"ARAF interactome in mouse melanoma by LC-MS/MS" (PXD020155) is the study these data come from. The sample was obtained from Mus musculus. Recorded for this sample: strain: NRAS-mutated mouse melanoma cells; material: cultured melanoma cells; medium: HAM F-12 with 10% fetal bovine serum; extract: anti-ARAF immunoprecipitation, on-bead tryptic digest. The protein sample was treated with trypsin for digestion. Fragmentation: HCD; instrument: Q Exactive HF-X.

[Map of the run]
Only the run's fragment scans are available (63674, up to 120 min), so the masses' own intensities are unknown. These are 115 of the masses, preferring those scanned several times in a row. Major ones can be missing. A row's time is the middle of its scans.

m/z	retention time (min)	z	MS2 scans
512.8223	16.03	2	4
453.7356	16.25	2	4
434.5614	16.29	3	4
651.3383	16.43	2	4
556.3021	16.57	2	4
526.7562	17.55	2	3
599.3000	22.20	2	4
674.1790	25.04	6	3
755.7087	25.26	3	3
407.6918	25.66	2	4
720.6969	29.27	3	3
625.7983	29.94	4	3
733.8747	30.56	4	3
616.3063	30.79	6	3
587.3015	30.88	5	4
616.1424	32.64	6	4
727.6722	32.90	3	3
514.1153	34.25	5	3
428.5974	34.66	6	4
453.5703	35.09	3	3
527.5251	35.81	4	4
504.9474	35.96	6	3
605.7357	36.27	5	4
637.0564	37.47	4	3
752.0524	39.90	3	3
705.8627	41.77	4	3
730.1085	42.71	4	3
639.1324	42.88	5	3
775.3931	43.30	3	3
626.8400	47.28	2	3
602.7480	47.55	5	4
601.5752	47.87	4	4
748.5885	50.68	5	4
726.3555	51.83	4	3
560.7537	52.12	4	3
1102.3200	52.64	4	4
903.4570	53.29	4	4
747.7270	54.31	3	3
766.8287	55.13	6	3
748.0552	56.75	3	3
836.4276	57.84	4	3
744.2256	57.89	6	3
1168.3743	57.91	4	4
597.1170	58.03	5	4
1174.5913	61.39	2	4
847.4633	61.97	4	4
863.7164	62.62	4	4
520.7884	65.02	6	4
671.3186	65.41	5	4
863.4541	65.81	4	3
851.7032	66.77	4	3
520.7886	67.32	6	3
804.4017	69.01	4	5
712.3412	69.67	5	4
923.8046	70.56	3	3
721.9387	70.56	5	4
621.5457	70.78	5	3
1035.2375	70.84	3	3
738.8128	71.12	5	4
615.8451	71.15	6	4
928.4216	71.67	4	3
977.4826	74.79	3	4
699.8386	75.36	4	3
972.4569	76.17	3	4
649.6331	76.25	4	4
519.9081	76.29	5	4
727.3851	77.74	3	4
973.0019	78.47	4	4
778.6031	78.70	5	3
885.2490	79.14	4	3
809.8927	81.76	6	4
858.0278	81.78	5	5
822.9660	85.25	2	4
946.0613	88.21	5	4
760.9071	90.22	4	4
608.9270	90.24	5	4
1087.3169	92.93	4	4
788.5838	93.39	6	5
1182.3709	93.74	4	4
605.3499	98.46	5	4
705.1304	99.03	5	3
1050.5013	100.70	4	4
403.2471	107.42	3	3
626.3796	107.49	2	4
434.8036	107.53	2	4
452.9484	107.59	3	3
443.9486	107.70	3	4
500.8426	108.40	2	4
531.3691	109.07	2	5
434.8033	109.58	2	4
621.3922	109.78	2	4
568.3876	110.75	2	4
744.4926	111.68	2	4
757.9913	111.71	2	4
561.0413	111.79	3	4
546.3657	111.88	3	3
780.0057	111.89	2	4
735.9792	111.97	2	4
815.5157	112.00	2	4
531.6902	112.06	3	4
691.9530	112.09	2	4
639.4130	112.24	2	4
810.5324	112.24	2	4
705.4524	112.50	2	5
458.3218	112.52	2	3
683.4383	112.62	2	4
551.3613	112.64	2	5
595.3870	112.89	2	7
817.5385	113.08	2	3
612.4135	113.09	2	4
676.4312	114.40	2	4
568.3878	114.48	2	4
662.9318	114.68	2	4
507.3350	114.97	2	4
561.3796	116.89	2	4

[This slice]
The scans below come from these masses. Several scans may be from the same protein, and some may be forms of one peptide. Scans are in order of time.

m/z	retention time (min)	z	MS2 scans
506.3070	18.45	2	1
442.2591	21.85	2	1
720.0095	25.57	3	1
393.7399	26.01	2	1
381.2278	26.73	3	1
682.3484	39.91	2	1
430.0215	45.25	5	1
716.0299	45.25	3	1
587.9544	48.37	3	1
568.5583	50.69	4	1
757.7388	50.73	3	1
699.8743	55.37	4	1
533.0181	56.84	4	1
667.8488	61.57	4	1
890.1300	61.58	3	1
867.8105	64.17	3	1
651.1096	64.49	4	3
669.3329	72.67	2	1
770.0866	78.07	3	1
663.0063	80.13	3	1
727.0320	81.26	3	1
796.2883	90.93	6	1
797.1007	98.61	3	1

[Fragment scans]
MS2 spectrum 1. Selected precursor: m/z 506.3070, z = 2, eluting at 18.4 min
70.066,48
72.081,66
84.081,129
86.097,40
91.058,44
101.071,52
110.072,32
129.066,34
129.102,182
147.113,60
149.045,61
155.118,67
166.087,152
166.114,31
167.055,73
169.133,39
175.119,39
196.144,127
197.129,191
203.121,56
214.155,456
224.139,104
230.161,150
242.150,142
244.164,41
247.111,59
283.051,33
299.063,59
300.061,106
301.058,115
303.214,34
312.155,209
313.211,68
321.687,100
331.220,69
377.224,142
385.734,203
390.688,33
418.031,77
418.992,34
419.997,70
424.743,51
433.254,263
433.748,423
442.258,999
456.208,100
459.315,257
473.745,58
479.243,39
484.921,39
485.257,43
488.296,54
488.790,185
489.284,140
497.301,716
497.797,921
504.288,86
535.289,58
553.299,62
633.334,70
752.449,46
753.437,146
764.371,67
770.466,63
Peptide: QLPVDRRK
Probability: 95%
Protein: Epidermal growth factor receptor kinase substrate 8 (Eps8, Q08509)
Peak assignments:
- 147.113: y1
- 303.214: y2
- 459.315: y3
- 770.466: y6
- 385.734: y6++
- 242.150: b2
- 553.299: b5
- 433.254: b7++
- 129.102: y1-H2O
- 752.449: y6-H2O
- 753.437: y6-NH3
- 377.224: y6-NH3++
- 224.139: b2-H2O
- 535.289: b5-H2O
- 424.743: b7-NH3++
- 101.071: a1
- 214.155: a2
- 497.301: precursor-H2O++
- 497.797: precursor-NH3++
- 169.133: internal-PV-CO
- 197.129: internal-PV
- 312.155: internal-PVD
- 313.211: internal-RR
- 70.066: imm P
- 72.081: imm V
- 84.081: imm K-NH3
- 86.097: imm L/I

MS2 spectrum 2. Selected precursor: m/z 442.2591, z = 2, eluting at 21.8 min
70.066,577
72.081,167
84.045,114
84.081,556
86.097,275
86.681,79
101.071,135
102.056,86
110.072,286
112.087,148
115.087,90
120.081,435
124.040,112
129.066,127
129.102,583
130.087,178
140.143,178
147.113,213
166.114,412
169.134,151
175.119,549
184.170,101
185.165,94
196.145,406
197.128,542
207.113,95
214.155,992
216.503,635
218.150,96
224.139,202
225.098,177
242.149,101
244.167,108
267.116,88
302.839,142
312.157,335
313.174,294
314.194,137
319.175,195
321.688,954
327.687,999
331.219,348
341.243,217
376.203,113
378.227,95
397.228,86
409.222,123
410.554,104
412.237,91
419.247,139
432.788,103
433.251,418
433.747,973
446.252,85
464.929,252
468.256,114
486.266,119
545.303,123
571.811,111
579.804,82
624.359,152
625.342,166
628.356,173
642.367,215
Against scan 1, the neutral mass is about 128.10 Da lighter. Recurring here: scan 1's b2. Moved by the same mass, divided by the ion's charge: scan 1's y2 to 175.119 (y1 here), y3 to 331.219 (y2 here), y6 to 642.367 (y5 here), y6++ to 321.688 (y5++ here).
Peptide: QLPVDRR
Probability: 95%
Protein: Epidermal growth factor receptor kinase substrate 8 (Eps8, Q08509)
Peak assignments:
- 175.119: y1
- 331.219: y2
- 446.252: y3
- 642.367: y5
- 321.688: y5++
- 378.227: y6++
- 242.149: b2
- 314.194: y2-NH3
- 624.359: y5-H2O
- 625.342: y5-NH3
- 313.174: y5-NH3++
- 224.139: b2-H2O
- 101.071: a1
- 214.155: a2
- 433.251: precursor-H2O++
- 433.747: precursor-NH3++
- 169.134: internal-PV-CO
- 197.128: internal-PV
- 312.157: internal-PVD
- 468.256: internal-PVDR
- 70.066: imm P
- 72.081: imm V
- 84.045: imm Q-NH3
- 86.097: imm L/I
- 112.087: imm R-NH3

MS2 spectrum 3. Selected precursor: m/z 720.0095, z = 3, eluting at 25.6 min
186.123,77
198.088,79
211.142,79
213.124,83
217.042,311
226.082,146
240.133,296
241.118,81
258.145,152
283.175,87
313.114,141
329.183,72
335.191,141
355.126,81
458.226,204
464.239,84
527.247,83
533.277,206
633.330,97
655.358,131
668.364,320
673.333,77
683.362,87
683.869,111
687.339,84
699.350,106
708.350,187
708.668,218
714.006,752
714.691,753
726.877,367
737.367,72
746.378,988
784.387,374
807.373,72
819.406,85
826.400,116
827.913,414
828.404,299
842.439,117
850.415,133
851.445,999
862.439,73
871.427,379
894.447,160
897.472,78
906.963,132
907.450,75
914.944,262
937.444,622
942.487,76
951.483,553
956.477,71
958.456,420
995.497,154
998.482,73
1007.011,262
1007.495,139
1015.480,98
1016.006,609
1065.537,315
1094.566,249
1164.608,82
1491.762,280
Peptide: QNSSSSDSGGSIVRDSQRYK
Probability: 90%
Protein: Epidermal growth factor receptor kinase substrate 8 (Eps8, Q08509)
Peak assignments:
- 683.362: y12++
- 726.877: y13++
- 784.387: y14++
- 827.913: y15++
- 871.427: y16++
- 914.944: y17++
- 958.456: y18++
- 1015.480: y19++
- 819.406: y15-NH3++
- 862.439: y16-H2O++
- 226.082: b2-NH3
- 313.114: b3-NH3
- 714.006: precursor-H2O+++
- 240.133: internal-GSI-H2O
- 258.145: internal-GSI
- 683.869: y12++ 13C

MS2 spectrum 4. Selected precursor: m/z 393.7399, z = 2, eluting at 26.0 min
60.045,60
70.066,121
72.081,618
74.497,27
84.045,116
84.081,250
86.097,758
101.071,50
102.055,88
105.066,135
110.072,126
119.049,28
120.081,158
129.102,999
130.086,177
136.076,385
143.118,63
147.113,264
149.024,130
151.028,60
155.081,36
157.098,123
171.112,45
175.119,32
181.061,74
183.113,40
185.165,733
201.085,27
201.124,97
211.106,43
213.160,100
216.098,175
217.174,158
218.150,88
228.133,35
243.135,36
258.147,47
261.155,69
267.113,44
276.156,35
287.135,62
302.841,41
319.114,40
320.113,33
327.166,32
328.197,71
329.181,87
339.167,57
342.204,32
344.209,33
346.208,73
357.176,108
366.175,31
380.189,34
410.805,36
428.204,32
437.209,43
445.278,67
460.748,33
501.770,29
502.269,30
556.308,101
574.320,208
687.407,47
Peptide: VIEVQAK
Probability: 99%
Protein: Ester hydrolase C11orf54 homolog (Q91V76)
Peak assignments:
- 147.113: y1
- 218.150: y2
- 346.208: y3
- 445.278: y4
- 574.320: y5
- 687.407: y6
- 344.209: y6++
- 213.160: b2
- 342.204: b3
- 129.102: y1-H2O
- 130.086: y1-NH3
- 201.124: y2-NH3
- 328.197: y3-H2O
- 329.181: y3-NH3
- 556.308: y5-H2O
- 185.165: a2
- 228.133: internal-VQ
- 243.135: internal-IE
- 339.167: internal-EVQ-H2O
- 357.176: internal-EVQ
- 72.081: imm V
- 84.045: imm E-H2O
- 84.081: imm K-NH3
- 86.097: imm L/I
- 101.071: imm Q
- 102.055: imm E

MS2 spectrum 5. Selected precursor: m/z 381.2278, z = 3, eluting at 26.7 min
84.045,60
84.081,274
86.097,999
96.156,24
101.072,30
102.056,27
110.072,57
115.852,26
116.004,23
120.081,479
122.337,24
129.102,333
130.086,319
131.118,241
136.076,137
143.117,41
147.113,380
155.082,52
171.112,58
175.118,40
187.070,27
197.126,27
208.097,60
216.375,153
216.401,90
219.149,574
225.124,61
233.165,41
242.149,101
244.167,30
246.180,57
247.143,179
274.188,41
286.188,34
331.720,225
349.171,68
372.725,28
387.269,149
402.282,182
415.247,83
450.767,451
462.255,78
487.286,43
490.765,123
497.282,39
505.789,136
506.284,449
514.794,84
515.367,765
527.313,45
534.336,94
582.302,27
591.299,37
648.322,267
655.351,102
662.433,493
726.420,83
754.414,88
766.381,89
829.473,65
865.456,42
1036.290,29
Peptide: LQASVRGPSVK
Probability: 99%
Protein: B-cell receptor-associated protein 31 (Bcap31, Q61335)
Peak assignments:
- 147.113: y1
- 246.180: y2
- 487.286: y5
- 415.247: y8++
- 450.767: y9++
- 514.794: y10++
- 242.149: b2
- 129.102: y1-H2O
- 130.086: y1-NH3
- 505.789: y10-H2O++
- 506.284: y10-NH3++
- 225.124: b2-NH3
- 84.045: imm Q-NH3
- 84.081: imm K-NH3
- 86.097: imm L/I
- 101.072: imm Q
Likely also present: LGELSDK/2 at m/z 381.21, with b2 171.112, y3 349.171, y4 462.255, y5 591.299, y6 648.322

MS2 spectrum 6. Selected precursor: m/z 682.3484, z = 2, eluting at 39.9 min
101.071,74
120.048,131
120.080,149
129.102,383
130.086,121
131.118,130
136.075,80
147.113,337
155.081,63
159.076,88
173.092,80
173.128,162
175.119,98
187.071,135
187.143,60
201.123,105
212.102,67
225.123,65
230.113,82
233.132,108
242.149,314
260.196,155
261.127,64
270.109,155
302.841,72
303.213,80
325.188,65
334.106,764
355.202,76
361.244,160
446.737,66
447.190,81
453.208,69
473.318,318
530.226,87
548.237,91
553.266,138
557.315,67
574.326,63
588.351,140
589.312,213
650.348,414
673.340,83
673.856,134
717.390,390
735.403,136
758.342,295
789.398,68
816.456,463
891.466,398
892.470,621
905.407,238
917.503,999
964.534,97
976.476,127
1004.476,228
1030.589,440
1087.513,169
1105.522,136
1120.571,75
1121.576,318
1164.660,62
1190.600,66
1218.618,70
Peptide: DAM[Oxidation]ITVEDGIRK
Probability: 99%
Protein: Epidermal growth factor receptor kinase substrate 8 (Eps8, Q08509)
Peak assignments:
- 147.113: y1
- 303.213: y2
- 473.318: y4
- 588.351: y5
- 717.390: y6
- 816.456: y7
- 917.503: y8
- 1030.589: y9
- 589.312: y10++
- 187.071: b2
- 334.106: b3
- 447.190: b4
- 548.237: b5
- 129.102: y1-H2O
- 130.086: y1-NH3
- 557.315: y10-CH4SO++
- 270.109: b3-CH4SO
- 530.226: b5-H2O
- 758.342: b7-H2O
- 159.076: a2
- 650.348: precursor-CH4SO++
- 673.340: precursor-H2O++
- 173.128: internal-TV-CO
- 201.123: internal-TV
- 233.132: internal-M[Oxidation]I-CO
- 261.127: internal-M[Oxidation]I
Likely also present: RTAAENDFVTLK/2 at m/z 682.86, with y2 260.196, y3 361.244, b8 905.407, b9 1004.476, b10 1105.522

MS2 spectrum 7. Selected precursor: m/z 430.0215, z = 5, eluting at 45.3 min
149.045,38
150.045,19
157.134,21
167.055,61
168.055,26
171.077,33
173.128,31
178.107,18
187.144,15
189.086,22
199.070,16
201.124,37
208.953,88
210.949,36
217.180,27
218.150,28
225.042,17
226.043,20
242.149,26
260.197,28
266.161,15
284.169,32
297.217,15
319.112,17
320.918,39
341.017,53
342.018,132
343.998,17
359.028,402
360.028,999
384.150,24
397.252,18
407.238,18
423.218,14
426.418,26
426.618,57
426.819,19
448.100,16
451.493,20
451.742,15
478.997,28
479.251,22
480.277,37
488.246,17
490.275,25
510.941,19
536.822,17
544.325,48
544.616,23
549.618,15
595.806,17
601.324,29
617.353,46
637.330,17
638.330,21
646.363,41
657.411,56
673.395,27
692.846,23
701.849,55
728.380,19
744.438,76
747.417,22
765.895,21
Peptide: QSEGLTKEYDRLLEEHAK
Probability: 90%
Protein: B-cell receptor-associated protein 31 (Bcap31, Q61335)
Peak assignments:
- 218.150: y2
- 178.107: y3++
- 637.330: y10++
- 701.849: y11++
- 765.895: y12++
- 510.941: y12+++
- 544.616: y13+++
- 601.324: y15+++
- 201.124: y2-NH3
- 692.846: y11-H2O++
- 199.070: b2-NH3
- 384.150: b4-H2O
- 426.418: precursor-H2O^5
- 426.618: precursor-NH3^5
- 426.819: precursor-NH3^5 13C
Likely also present: LSIFIHK/2 at m/z 429.27, with y2 284.169, y3 397.252, y4 544.325, y5 657.411, y6 744.438

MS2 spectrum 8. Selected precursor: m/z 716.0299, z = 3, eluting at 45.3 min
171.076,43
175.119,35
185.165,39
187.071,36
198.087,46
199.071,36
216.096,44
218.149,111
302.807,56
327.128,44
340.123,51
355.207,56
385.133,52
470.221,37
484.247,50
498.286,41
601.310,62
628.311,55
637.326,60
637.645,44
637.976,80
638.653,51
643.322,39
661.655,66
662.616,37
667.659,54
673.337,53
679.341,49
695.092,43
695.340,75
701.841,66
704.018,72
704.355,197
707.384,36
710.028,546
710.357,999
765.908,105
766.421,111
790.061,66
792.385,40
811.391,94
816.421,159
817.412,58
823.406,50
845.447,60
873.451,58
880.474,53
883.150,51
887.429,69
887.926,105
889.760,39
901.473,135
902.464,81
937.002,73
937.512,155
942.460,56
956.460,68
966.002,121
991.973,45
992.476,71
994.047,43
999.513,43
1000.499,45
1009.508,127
Same neutral mass as scan 7, at another charge and at about the same time. Shared peaks include that scan's y2, y10++, y11++ and y12++.
Peptide: QSEGLTKEYDRLLEEHAK
Probability: 99%
Protein: B-cell receptor-associated protein 31 (Bcap31, Q61335)
Peak assignments:
- 218.149: y2
- 355.207: y3
- 484.247: y4
- 498.286: y8++
- 637.326: y10++
- 701.841: y11++
- 765.908: y12++
- 816.421: y13++
- 901.473: y15++
- 966.002: y16++
- 1009.508: y17++
- 216.096: b2
- 1000.499: b17++
- 198.087: b2-H2O
- 199.071: b2-NH3
- 327.128: b3-H2O
- 385.133: b4-NH3
- 823.406: b14-NH3++
- 887.429: b15-H2O++
- 887.926: b15-NH3++
- 956.460: b16-NH3++
- 991.973: b17-NH3++
- 710.028: precursor-H2O+++
- 710.357: precursor-NH3+++
- 187.071: internal-EG
- 992.476: b17-NH3++ 13C

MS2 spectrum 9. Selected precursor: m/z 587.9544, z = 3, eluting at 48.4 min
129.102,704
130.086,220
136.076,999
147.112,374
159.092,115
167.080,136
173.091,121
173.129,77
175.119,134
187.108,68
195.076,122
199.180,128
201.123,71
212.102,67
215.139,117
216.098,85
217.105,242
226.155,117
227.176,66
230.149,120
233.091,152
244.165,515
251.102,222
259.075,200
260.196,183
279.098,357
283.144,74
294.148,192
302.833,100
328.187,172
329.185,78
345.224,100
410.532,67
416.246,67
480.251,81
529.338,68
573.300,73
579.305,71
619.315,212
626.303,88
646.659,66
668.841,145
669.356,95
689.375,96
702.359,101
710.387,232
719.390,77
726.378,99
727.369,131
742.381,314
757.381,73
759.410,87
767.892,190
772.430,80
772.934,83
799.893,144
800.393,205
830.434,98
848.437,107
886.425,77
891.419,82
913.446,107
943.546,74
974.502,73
Peptide: YDFVARNSSELSVM[Oxidation]K
Probability: 99%
Protein: Epidermal growth factor receptor kinase substrate 8 (Eps8, Q08509)
Peak assignments:
- 147.112: y1
- 294.148: y2
- 480.251: y4
- 619.315: y11++
- 668.841: y12++
- 742.381: y13++
- 799.893: y14++
- 279.098: b2
- 129.102: y1-H2O
- 130.086: y1-NH3
- 230.149: y2-CH4SO
- 416.246: y4-CH4SO
- 710.387: y13-CH4SO++
- 767.892: y14-CH4SO++
- 251.102: a2
- 136.076: imm Y
- 800.393: y14++ 13C

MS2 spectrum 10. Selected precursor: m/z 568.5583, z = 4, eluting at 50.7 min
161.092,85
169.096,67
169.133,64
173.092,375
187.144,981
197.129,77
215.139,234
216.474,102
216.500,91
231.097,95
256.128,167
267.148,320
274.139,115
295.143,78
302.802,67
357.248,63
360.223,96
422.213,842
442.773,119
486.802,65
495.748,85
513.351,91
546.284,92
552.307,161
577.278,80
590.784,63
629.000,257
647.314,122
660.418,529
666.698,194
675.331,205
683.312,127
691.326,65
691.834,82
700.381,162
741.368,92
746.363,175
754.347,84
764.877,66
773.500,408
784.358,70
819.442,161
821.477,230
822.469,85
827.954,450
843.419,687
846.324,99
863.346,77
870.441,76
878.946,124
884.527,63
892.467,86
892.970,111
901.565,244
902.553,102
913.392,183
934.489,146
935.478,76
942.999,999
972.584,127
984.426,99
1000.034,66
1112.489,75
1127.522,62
Peptide: TATITEPRGNEEAQIFRPLK
Probability: 99%
Protein: 116 kDa U5 small nuclear ribonucleoprotein component (Eftud2, O08810)
Peak assignments:
- 357.248: y3
- 513.351: y4
- 660.418: y5
- 773.500: y6
- 901.565: y7
- 972.584: y8
- 486.802: y8++
- 827.954: y14++
- 552.307: y14+++
- 892.467: y15++
- 942.999: y16++
- 629.000: y16+++
- 666.698: y17+++
- 700.381: y18+++
- 173.092: b2
- 274.139: b3
- 884.527: y7-NH3
- 442.773: y7-NH3++
- 819.442: y14-NH3++
- 934.489: y16-NH3++
- 256.128: b3-H2O
- 577.278: b11-NH3++
- 187.144: internal-TI-CO
- 197.129: internal-TI-H2O
- 215.139: internal-TI
- 231.097: internal-TE
- 683.312: internal-PRGNEE
- 892.970: y15++ 13C

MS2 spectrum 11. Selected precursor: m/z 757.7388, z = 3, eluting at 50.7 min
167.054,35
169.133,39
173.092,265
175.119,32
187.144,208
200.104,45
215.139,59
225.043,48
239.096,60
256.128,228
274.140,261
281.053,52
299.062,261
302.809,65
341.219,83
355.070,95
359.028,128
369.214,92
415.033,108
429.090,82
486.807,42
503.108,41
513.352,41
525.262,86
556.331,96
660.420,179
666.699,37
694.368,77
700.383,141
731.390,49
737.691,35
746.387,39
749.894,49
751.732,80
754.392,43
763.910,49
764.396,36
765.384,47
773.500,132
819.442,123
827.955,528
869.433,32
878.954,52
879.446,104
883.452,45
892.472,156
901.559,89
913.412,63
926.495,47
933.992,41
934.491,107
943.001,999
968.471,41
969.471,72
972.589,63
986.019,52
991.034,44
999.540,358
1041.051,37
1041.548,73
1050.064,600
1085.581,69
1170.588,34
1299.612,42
Same neutral mass as scan 10, in a different charge state and at about the same time. Recurring here: that scan's y7, y8, y8++, y14++, y15++, y16++, y17+++ and y18+++.
Peptide: TATITEPRGNEEAQIFRPLK
Probability: 99%
Protein: 116 kDa U5 small nuclear ribonucleoprotein component (Eftud2, O08810)
Peak assignments:
- 513.352: y4
- 660.420: y5
- 773.500: y6
- 901.559: y7
- 972.589: y8
- 486.807: y8++
- 827.955: y14++
- 892.472: y15++
- 943.001: y16++
- 999.540: y17++
- 666.699: y17+++
- 1050.064: y18++
- 700.383: y18+++
- 1085.581: y19++
- 173.092: b2
- 274.140: b3
- 1041.548: b10
- 1170.588: b11
- 1299.612: b12
- 819.442: y14-NH3++
- 933.992: y16-H2O++
- 934.491: y16-NH3++
- 991.034: y17-NH3++
- 1041.051: y18-H2O++
- 256.128: b3-H2O
- 369.214: b4-H2O
- 751.732: precursor-H2O+++
- 187.144: internal-TI-CO
- 200.104: internal-AQ
- 215.139: internal-TI

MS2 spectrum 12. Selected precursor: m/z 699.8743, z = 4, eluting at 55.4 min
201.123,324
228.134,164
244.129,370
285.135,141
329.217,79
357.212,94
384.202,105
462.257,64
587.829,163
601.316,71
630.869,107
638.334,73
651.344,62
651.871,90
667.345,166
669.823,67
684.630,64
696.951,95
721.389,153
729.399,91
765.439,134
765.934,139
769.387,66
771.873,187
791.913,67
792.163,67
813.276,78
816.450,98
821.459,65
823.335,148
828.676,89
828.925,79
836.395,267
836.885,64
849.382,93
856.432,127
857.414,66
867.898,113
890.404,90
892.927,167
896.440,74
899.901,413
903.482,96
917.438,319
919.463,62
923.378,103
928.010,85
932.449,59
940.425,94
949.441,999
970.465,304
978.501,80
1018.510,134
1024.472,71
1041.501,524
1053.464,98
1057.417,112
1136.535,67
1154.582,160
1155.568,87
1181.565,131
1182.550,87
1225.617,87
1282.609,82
Peptide: unassigned

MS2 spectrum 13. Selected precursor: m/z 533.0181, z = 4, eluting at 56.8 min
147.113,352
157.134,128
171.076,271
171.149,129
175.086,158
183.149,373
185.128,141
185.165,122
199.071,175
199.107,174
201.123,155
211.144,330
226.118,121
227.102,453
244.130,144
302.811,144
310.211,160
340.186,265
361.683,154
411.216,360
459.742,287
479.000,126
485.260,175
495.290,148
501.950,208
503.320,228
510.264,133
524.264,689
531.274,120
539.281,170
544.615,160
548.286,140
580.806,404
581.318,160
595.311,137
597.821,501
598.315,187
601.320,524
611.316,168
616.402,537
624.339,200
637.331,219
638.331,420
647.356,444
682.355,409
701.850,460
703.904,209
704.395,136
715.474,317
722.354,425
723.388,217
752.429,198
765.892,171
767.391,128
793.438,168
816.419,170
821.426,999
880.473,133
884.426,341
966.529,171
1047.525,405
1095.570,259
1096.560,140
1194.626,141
Compared with scan 8, this peptide measures about 17.02 Da lighter. The peaks in common include that scan's y10++, y11++, y12++ and y13++. Shifted by that mass: that scan's b2 to 199.071.
Peptide: [Gln->pyro-Glu]-QSEGLTKEYDRLLEEHAK
Probability: 90%
Protein: B-cell receptor-associated protein 31 (Bcap31, Q61335)
Peak assignments:
- 147.113: y1
- 637.331: y10++
- 701.850: y11++
- 765.892: y12++
- 816.419: y13++
- 544.615: y13+++
- 601.320: y15+++
- 199.071: b2
- 201.123: y2-NH3
- 171.076: a2

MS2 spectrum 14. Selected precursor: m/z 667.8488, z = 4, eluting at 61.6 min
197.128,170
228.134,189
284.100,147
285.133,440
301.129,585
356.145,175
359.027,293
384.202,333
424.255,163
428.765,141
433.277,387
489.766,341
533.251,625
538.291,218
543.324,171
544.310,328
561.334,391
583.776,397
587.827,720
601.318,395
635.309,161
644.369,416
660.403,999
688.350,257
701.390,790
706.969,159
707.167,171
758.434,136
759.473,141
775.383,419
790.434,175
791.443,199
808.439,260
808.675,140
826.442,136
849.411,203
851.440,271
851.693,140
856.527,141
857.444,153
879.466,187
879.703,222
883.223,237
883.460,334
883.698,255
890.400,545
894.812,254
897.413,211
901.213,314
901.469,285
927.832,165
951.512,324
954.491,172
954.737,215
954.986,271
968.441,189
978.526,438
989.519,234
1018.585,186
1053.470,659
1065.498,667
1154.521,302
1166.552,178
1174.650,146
Peptide: FHVPRQNVPVINITYDSSPEEVK
Probability: 99%
Protein: Epidermal growth factor receptor kinase substrate 8 (Eps8, Q08509)
Peak assignments:
- 601.318: y5
- 688.350: y6
- 775.383: y7
- 1053.470: y9
- 1154.521: y10
- 285.133: b2
- 384.202: b3
- 879.466: b7
- 978.526: b8
- 489.766: b8++
- 538.291: b9++
- 1174.650: b10
- 587.827: b10++
- 644.369: b11++
- 701.390: b12++
- 356.145: internal-PEE
- 424.255: internal-PVIN

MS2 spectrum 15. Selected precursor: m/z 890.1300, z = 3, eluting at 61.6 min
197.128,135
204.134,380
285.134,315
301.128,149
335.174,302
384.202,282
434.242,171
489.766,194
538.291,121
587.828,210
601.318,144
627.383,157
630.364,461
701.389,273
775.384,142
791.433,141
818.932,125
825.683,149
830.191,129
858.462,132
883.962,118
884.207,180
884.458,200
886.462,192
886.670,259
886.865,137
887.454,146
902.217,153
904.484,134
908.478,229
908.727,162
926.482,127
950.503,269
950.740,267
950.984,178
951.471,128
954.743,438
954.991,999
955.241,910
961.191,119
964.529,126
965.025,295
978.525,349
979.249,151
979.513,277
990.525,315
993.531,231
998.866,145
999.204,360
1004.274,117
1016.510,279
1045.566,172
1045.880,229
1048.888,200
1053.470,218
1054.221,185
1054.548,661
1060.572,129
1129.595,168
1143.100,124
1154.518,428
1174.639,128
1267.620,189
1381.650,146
Same neutral mass as scan 14, at another charge and at about the same time. Recurring here: that scan's b9++, b10, b10++, b12++, y5, y7, y9 and y10.
Peptide: FHVPRQNVPVINITYDSSPEEVK
Probability: 99%
Protein: Epidermal growth factor receptor kinase substrate 8 (Eps8, Q08509)
Peak assignments:
- 601.318: y5
- 775.384: y7
- 1053.470: y9
- 1154.518: y10
- 1381.650: y12
- 1016.510: y18++
- 1143.100: y20++
- 285.134: b2
- 384.202: b3
- 978.525: b8
- 489.766: b8++
- 538.291: b9++
- 1174.639: b10
- 587.828: b10++
- 701.389: b12++
- 886.462: y16-H2O++
- 884.458: precursor-NH3+++

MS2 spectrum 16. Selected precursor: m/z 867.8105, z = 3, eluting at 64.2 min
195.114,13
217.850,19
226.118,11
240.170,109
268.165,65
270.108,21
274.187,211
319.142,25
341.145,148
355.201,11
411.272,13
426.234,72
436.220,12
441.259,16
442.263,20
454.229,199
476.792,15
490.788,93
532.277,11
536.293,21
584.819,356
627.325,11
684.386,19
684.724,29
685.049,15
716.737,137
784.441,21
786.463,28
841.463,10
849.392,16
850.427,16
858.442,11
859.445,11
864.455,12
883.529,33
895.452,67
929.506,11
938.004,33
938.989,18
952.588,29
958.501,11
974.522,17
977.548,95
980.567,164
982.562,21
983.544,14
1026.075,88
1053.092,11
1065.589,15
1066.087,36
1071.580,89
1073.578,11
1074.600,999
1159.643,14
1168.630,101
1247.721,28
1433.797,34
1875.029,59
Peptide: ADPGIPPPPRAPAPVPPGTVTQVDVR
Probability: 90%
Protein: Epidermal growth factor receptor kinase substrate 8 (Eps8, Q08509)
Peak assignments:
- 274.187: y2
- 195.114: y3++
- 974.522: y9
- 1071.580: y10
- 536.293: y10++
- 1168.630: y11
- 584.819: y11++
- 977.548: y19++
- 1026.075: y20++
- 1074.600: y21++
- 1159.643: y23++
- 341.145: b4
- 454.229: b5
- 1433.797: b15
- 1065.589: y21-H2O++
- 1066.087: y21-NH3++
- 436.220: b5-H2O
- 426.234: a5
- 268.165: internal-PGI
- 270.108: internal-DPG

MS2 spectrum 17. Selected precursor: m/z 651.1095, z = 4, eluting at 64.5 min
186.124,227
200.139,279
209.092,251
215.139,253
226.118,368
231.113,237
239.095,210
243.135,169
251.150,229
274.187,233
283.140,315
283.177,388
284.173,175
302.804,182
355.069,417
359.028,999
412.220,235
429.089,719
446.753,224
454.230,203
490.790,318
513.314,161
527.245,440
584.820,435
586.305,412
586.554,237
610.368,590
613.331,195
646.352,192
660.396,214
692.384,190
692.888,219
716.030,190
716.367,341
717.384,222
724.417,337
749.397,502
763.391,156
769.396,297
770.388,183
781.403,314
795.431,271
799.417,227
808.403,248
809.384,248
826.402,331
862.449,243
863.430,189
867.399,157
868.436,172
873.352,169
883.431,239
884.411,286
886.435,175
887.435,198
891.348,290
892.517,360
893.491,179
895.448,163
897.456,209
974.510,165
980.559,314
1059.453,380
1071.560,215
Same neutral mass as scan 16, in a different charge state and at about the same time. Recurring here: scan 16's b5, y2, y9, y10 and y11++.
Peptide: ADPGIPPPPRAPAPVPPGTVTQVDVR
Probability: 90%
Protein: Epidermal growth factor receptor kinase substrate 8 (Eps8, Q08509)
Peak assignments:
- 274.187: y2
- 717.384: y6
- 974.510: y9
- 1071.560: y10
- 584.820: y11++
- 454.230: b5
- 893.491: b19++
- 799.417: y7-NH3

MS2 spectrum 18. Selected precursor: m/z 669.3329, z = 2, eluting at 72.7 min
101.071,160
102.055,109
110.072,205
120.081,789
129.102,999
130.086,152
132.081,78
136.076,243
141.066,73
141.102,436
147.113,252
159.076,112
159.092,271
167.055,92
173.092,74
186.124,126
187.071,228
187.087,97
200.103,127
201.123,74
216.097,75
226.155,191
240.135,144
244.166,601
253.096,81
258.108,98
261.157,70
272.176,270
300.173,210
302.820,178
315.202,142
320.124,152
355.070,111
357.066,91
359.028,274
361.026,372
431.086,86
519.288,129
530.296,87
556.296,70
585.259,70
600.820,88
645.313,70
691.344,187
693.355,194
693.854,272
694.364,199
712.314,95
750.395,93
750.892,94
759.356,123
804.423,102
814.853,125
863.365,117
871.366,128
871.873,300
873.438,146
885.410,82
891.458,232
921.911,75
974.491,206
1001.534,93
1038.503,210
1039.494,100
Peptide: LWM[Oxidation]SLGDSWVK
Probability: 99%
Protein: Epidermal growth factor receptor kinase substrate 8 (Eps8, Q08509)
Peak assignments:
- 147.113: y1
- 519.288: y4
- 691.344: y6
- 804.423: y7
- 891.458: y8
- 1038.503: y9
- 300.173: b2
- 129.102: y1-H2O
- 130.086: y1-NH3
- 873.438: y8-H2O
- 974.491: y9-CH4SO
- 272.176: a2
- 159.092: imm W

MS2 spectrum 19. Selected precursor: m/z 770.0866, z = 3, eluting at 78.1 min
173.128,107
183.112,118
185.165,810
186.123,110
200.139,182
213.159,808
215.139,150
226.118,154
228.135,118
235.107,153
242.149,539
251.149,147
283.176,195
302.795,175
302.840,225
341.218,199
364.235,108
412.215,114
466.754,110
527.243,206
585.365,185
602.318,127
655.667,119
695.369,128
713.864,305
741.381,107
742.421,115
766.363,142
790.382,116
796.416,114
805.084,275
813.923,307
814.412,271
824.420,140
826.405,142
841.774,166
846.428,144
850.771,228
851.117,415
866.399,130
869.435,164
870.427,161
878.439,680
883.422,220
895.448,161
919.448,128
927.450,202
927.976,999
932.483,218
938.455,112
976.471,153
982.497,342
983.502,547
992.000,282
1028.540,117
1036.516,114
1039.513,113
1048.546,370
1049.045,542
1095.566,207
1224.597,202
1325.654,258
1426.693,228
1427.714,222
Peptide: LVLQVESLTTELSAERSFSAK
Probability: 99%
Protein: Myosin-14 (Myh14, Q6URW6)
Peak assignments:
- 824.420: y7
- 895.448: y8
- 982.497: y9
- 1095.566: y10
- 1325.654: y12
- 1426.693: y13
- 713.864: y13++
- 813.923: y15++
- 878.439: y16++
- 927.976: y17++
- 992.000: y18++
- 1048.546: y19++
- 213.159: b2
- 200.139: y2-H2O
- 869.435: y16-H2O++
- 919.448: y17-NH3++
- 983.502: y18-NH3++
- 185.165: a2
- 215.139: internal-LT
- 228.135: internal-QV
- 235.107: internal-SF
- 242.149: internal-LQ
- 341.218: internal-VLQ
- 1049.045: y19++ 13C

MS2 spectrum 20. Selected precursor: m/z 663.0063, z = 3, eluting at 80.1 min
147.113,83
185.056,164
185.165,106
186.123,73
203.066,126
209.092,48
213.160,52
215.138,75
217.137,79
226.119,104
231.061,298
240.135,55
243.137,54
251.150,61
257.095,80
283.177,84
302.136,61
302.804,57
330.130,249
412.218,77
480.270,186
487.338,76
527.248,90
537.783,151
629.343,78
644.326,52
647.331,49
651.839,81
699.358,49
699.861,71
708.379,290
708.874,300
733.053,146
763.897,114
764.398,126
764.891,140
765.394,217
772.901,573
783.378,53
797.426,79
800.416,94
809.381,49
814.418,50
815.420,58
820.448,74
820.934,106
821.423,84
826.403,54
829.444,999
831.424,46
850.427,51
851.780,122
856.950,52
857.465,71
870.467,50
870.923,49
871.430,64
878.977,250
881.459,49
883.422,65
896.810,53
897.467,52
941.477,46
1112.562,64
Peptide: DDVLEILDDRRQWWK
Probability: 99%
Protein: Epidermal growth factor receptor kinase substrate 8 (Eps8, Q08509)
Peak assignments:
- 147.113: y1
- 647.331: y4
- 480.270: y6++
- 537.783: y7++
- 651.839: y9++
- 708.379: y10++
- 772.901: y11++
- 829.444: y12++
- 878.977: y13++
- 231.061: b2
- 330.130: b3
- 699.861: y10-NH3++
- 763.897: y11-H2O++
- 820.934: y12-NH3++
- 870.467: y13-NH3++
- 203.066: a2
- 302.136: a3
- 185.165: internal-VL-CO
- 213.160: internal-VL
- 708.874: y10++ 13C
- 764.398: y11-H2O++ 13C

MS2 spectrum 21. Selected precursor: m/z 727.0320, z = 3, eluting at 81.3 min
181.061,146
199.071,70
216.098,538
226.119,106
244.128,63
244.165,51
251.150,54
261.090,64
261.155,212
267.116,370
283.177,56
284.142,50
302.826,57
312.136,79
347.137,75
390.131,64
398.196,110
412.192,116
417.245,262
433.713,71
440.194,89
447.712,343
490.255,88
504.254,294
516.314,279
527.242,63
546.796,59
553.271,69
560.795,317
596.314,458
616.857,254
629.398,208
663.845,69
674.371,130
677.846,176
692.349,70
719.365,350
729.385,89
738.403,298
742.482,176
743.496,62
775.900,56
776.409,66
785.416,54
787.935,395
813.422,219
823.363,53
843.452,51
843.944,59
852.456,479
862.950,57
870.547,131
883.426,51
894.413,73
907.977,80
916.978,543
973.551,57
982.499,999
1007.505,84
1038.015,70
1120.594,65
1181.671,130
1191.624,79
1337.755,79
Peptide: SQMEEVQDELFQRLTIGR
Probability: 90%
Protein: Epidermal growth factor receptor kinase substrate 8 (Eps8, Q08509)
Peak assignments:
- 616.857: y10++
- 674.371: y11++
- 738.403: y12++
- 787.935: y13++
- 852.456: y14++
- 916.978: y15++
- 982.499: y16++
- 216.098: b2
- 347.137: b3
- 973.551: y8-NH3
- 843.452: y14-H2O++
- 843.944: y14-NH3++
- 907.977: y15-H2O++
- 1038.015: y17-NH3++
- 199.071: b2-NH3
- 390.131: internal-MEE

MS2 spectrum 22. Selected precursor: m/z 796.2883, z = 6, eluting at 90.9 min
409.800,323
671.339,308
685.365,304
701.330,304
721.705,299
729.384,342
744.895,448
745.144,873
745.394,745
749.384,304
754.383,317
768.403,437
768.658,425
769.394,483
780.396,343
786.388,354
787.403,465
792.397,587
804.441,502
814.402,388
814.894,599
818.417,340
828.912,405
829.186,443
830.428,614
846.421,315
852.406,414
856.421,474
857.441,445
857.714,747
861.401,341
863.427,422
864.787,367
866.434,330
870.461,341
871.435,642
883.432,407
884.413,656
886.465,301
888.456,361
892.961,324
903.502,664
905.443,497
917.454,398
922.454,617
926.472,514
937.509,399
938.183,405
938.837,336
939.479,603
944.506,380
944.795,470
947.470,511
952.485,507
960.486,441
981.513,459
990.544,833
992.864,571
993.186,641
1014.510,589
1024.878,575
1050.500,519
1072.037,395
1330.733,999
Peptide: unassigned

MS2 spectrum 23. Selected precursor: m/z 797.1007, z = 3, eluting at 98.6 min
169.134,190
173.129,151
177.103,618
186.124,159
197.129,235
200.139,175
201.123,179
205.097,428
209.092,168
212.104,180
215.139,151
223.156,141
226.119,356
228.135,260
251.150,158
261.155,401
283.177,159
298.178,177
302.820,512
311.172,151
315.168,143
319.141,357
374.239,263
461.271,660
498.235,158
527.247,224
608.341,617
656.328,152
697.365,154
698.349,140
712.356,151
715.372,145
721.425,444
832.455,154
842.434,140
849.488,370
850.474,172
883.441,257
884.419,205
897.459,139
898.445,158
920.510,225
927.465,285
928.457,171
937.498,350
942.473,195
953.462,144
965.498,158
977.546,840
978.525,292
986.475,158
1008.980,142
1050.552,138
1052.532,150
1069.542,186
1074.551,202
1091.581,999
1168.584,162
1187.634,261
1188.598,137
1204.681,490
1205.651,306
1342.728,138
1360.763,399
Peptide: GFNPVTVNSLGVLNGAQLFSLNK
Probability: 99%
Protein: Epidermal growth factor receptor kinase substrate 8 (Eps8, Q08509)
Peak assignments:
- 261.155: y2
- 374.239: y3
- 461.271: y4
- 608.341: y5
- 721.425: y6
- 849.488: y7
- 920.510: y8
- 977.546: y9
- 1091.581: y10
- 1204.681: y11
- 1360.763: y13
- 205.097: b2
- 319.141: b3
- 715.372: b7
- 832.455: y7-NH3
- 1074.551: y10-NH3
- 1187.634: y11-NH3
- 1342.728: y13-H2O
- 498.235: b5-NH3
- 697.365: b7-H2O
- 698.349: b7-NH3
- 898.445: b9-H2O
- 1069.542: b11-NH3
- 1168.584: b12-NH3
- 177.103: a2
- 169.134: internal-PV-CO
- 173.129: internal-VT-CO
- 197.129: internal-PV
- 200.139: internal-LN-CO
- 201.123: internal-VT
- 212.104: internal-NP
- 228.135: internal-LN
- 298.178: internal-PVT
- 311.172: internal-NPV
- 315.168: internal-TVN

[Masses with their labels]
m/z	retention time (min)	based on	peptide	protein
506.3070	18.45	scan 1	QLPVDRRK	Eps8
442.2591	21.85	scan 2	QLPVDRR	Eps8
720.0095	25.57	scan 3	QNSSSSDSGGSIVRDSQRYK	Eps8
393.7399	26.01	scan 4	VIEVQAK	Ester hydrolase C11orf54 homolog (Q91V76)
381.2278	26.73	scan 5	LQASVRGPSVK	Bcap31
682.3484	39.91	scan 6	DAM[Oxidation]ITVEDGIRK	Eps8
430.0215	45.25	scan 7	QSEGLTKEYDRLLEEHAK	Bcap31
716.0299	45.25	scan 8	QSEGLTKEYDRLLEEHAK	Bcap31
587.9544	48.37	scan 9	YDFVARNSSELSVM[Oxidation]K	Eps8
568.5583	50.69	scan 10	TATITEPRGNEEAQIFRPLK	Eftud2
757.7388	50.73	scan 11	TATITEPRGNEEAQIFRPLK	Eftud2
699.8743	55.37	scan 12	unknown	-
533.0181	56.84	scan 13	[Gln->pyro-Glu]-QSEGLTKEYDRLLEEHAK	Bcap31
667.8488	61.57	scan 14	FHVPRQNVPVINITYDSSPEEVK	Eps8
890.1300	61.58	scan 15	FHVPRQNVPVINITYDSSPEEVK	Eps8
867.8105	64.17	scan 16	ADPGIPPPPRAPAPVPPGTVTQVDVR	Eps8
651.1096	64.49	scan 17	ADPGIPPPPRAPAPVPPGTVTQVDVR	Eps8
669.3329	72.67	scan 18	LWM[Oxidation]SLGDSWVK	Eps8
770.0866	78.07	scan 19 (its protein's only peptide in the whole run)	LVLQVESLTTELSAERSFSAK	Myh14 (rests on one peptide)
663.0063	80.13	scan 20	DDVLEILDDRRQWWK	Eps8
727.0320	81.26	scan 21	SQMEEVQDELFQRLTIGR	Eps8
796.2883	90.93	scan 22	unknown	-
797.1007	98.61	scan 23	GFNPVTVNSLGVLNGAQLFSLNK	Eps8

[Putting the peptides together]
- Scans 1, 2, 3, 6, 9, 14, 15, 16, 17, 18, 20, 21 and 23: 11 peptides of Epidermal growth factor receptor kinase substrate 8 (Eps8, Q08509). These scans cover residues 79-90, 205-230, 405-415, 539-568, 656-701, 708-730 and 737-759 of its 821 residues.
- Scans 5, 7, 8 and 13: 2 peptides of B-cell receptor-associated protein 31 (Bcap31, Q61335). These scans cover residues 214-242 of its 245 residues.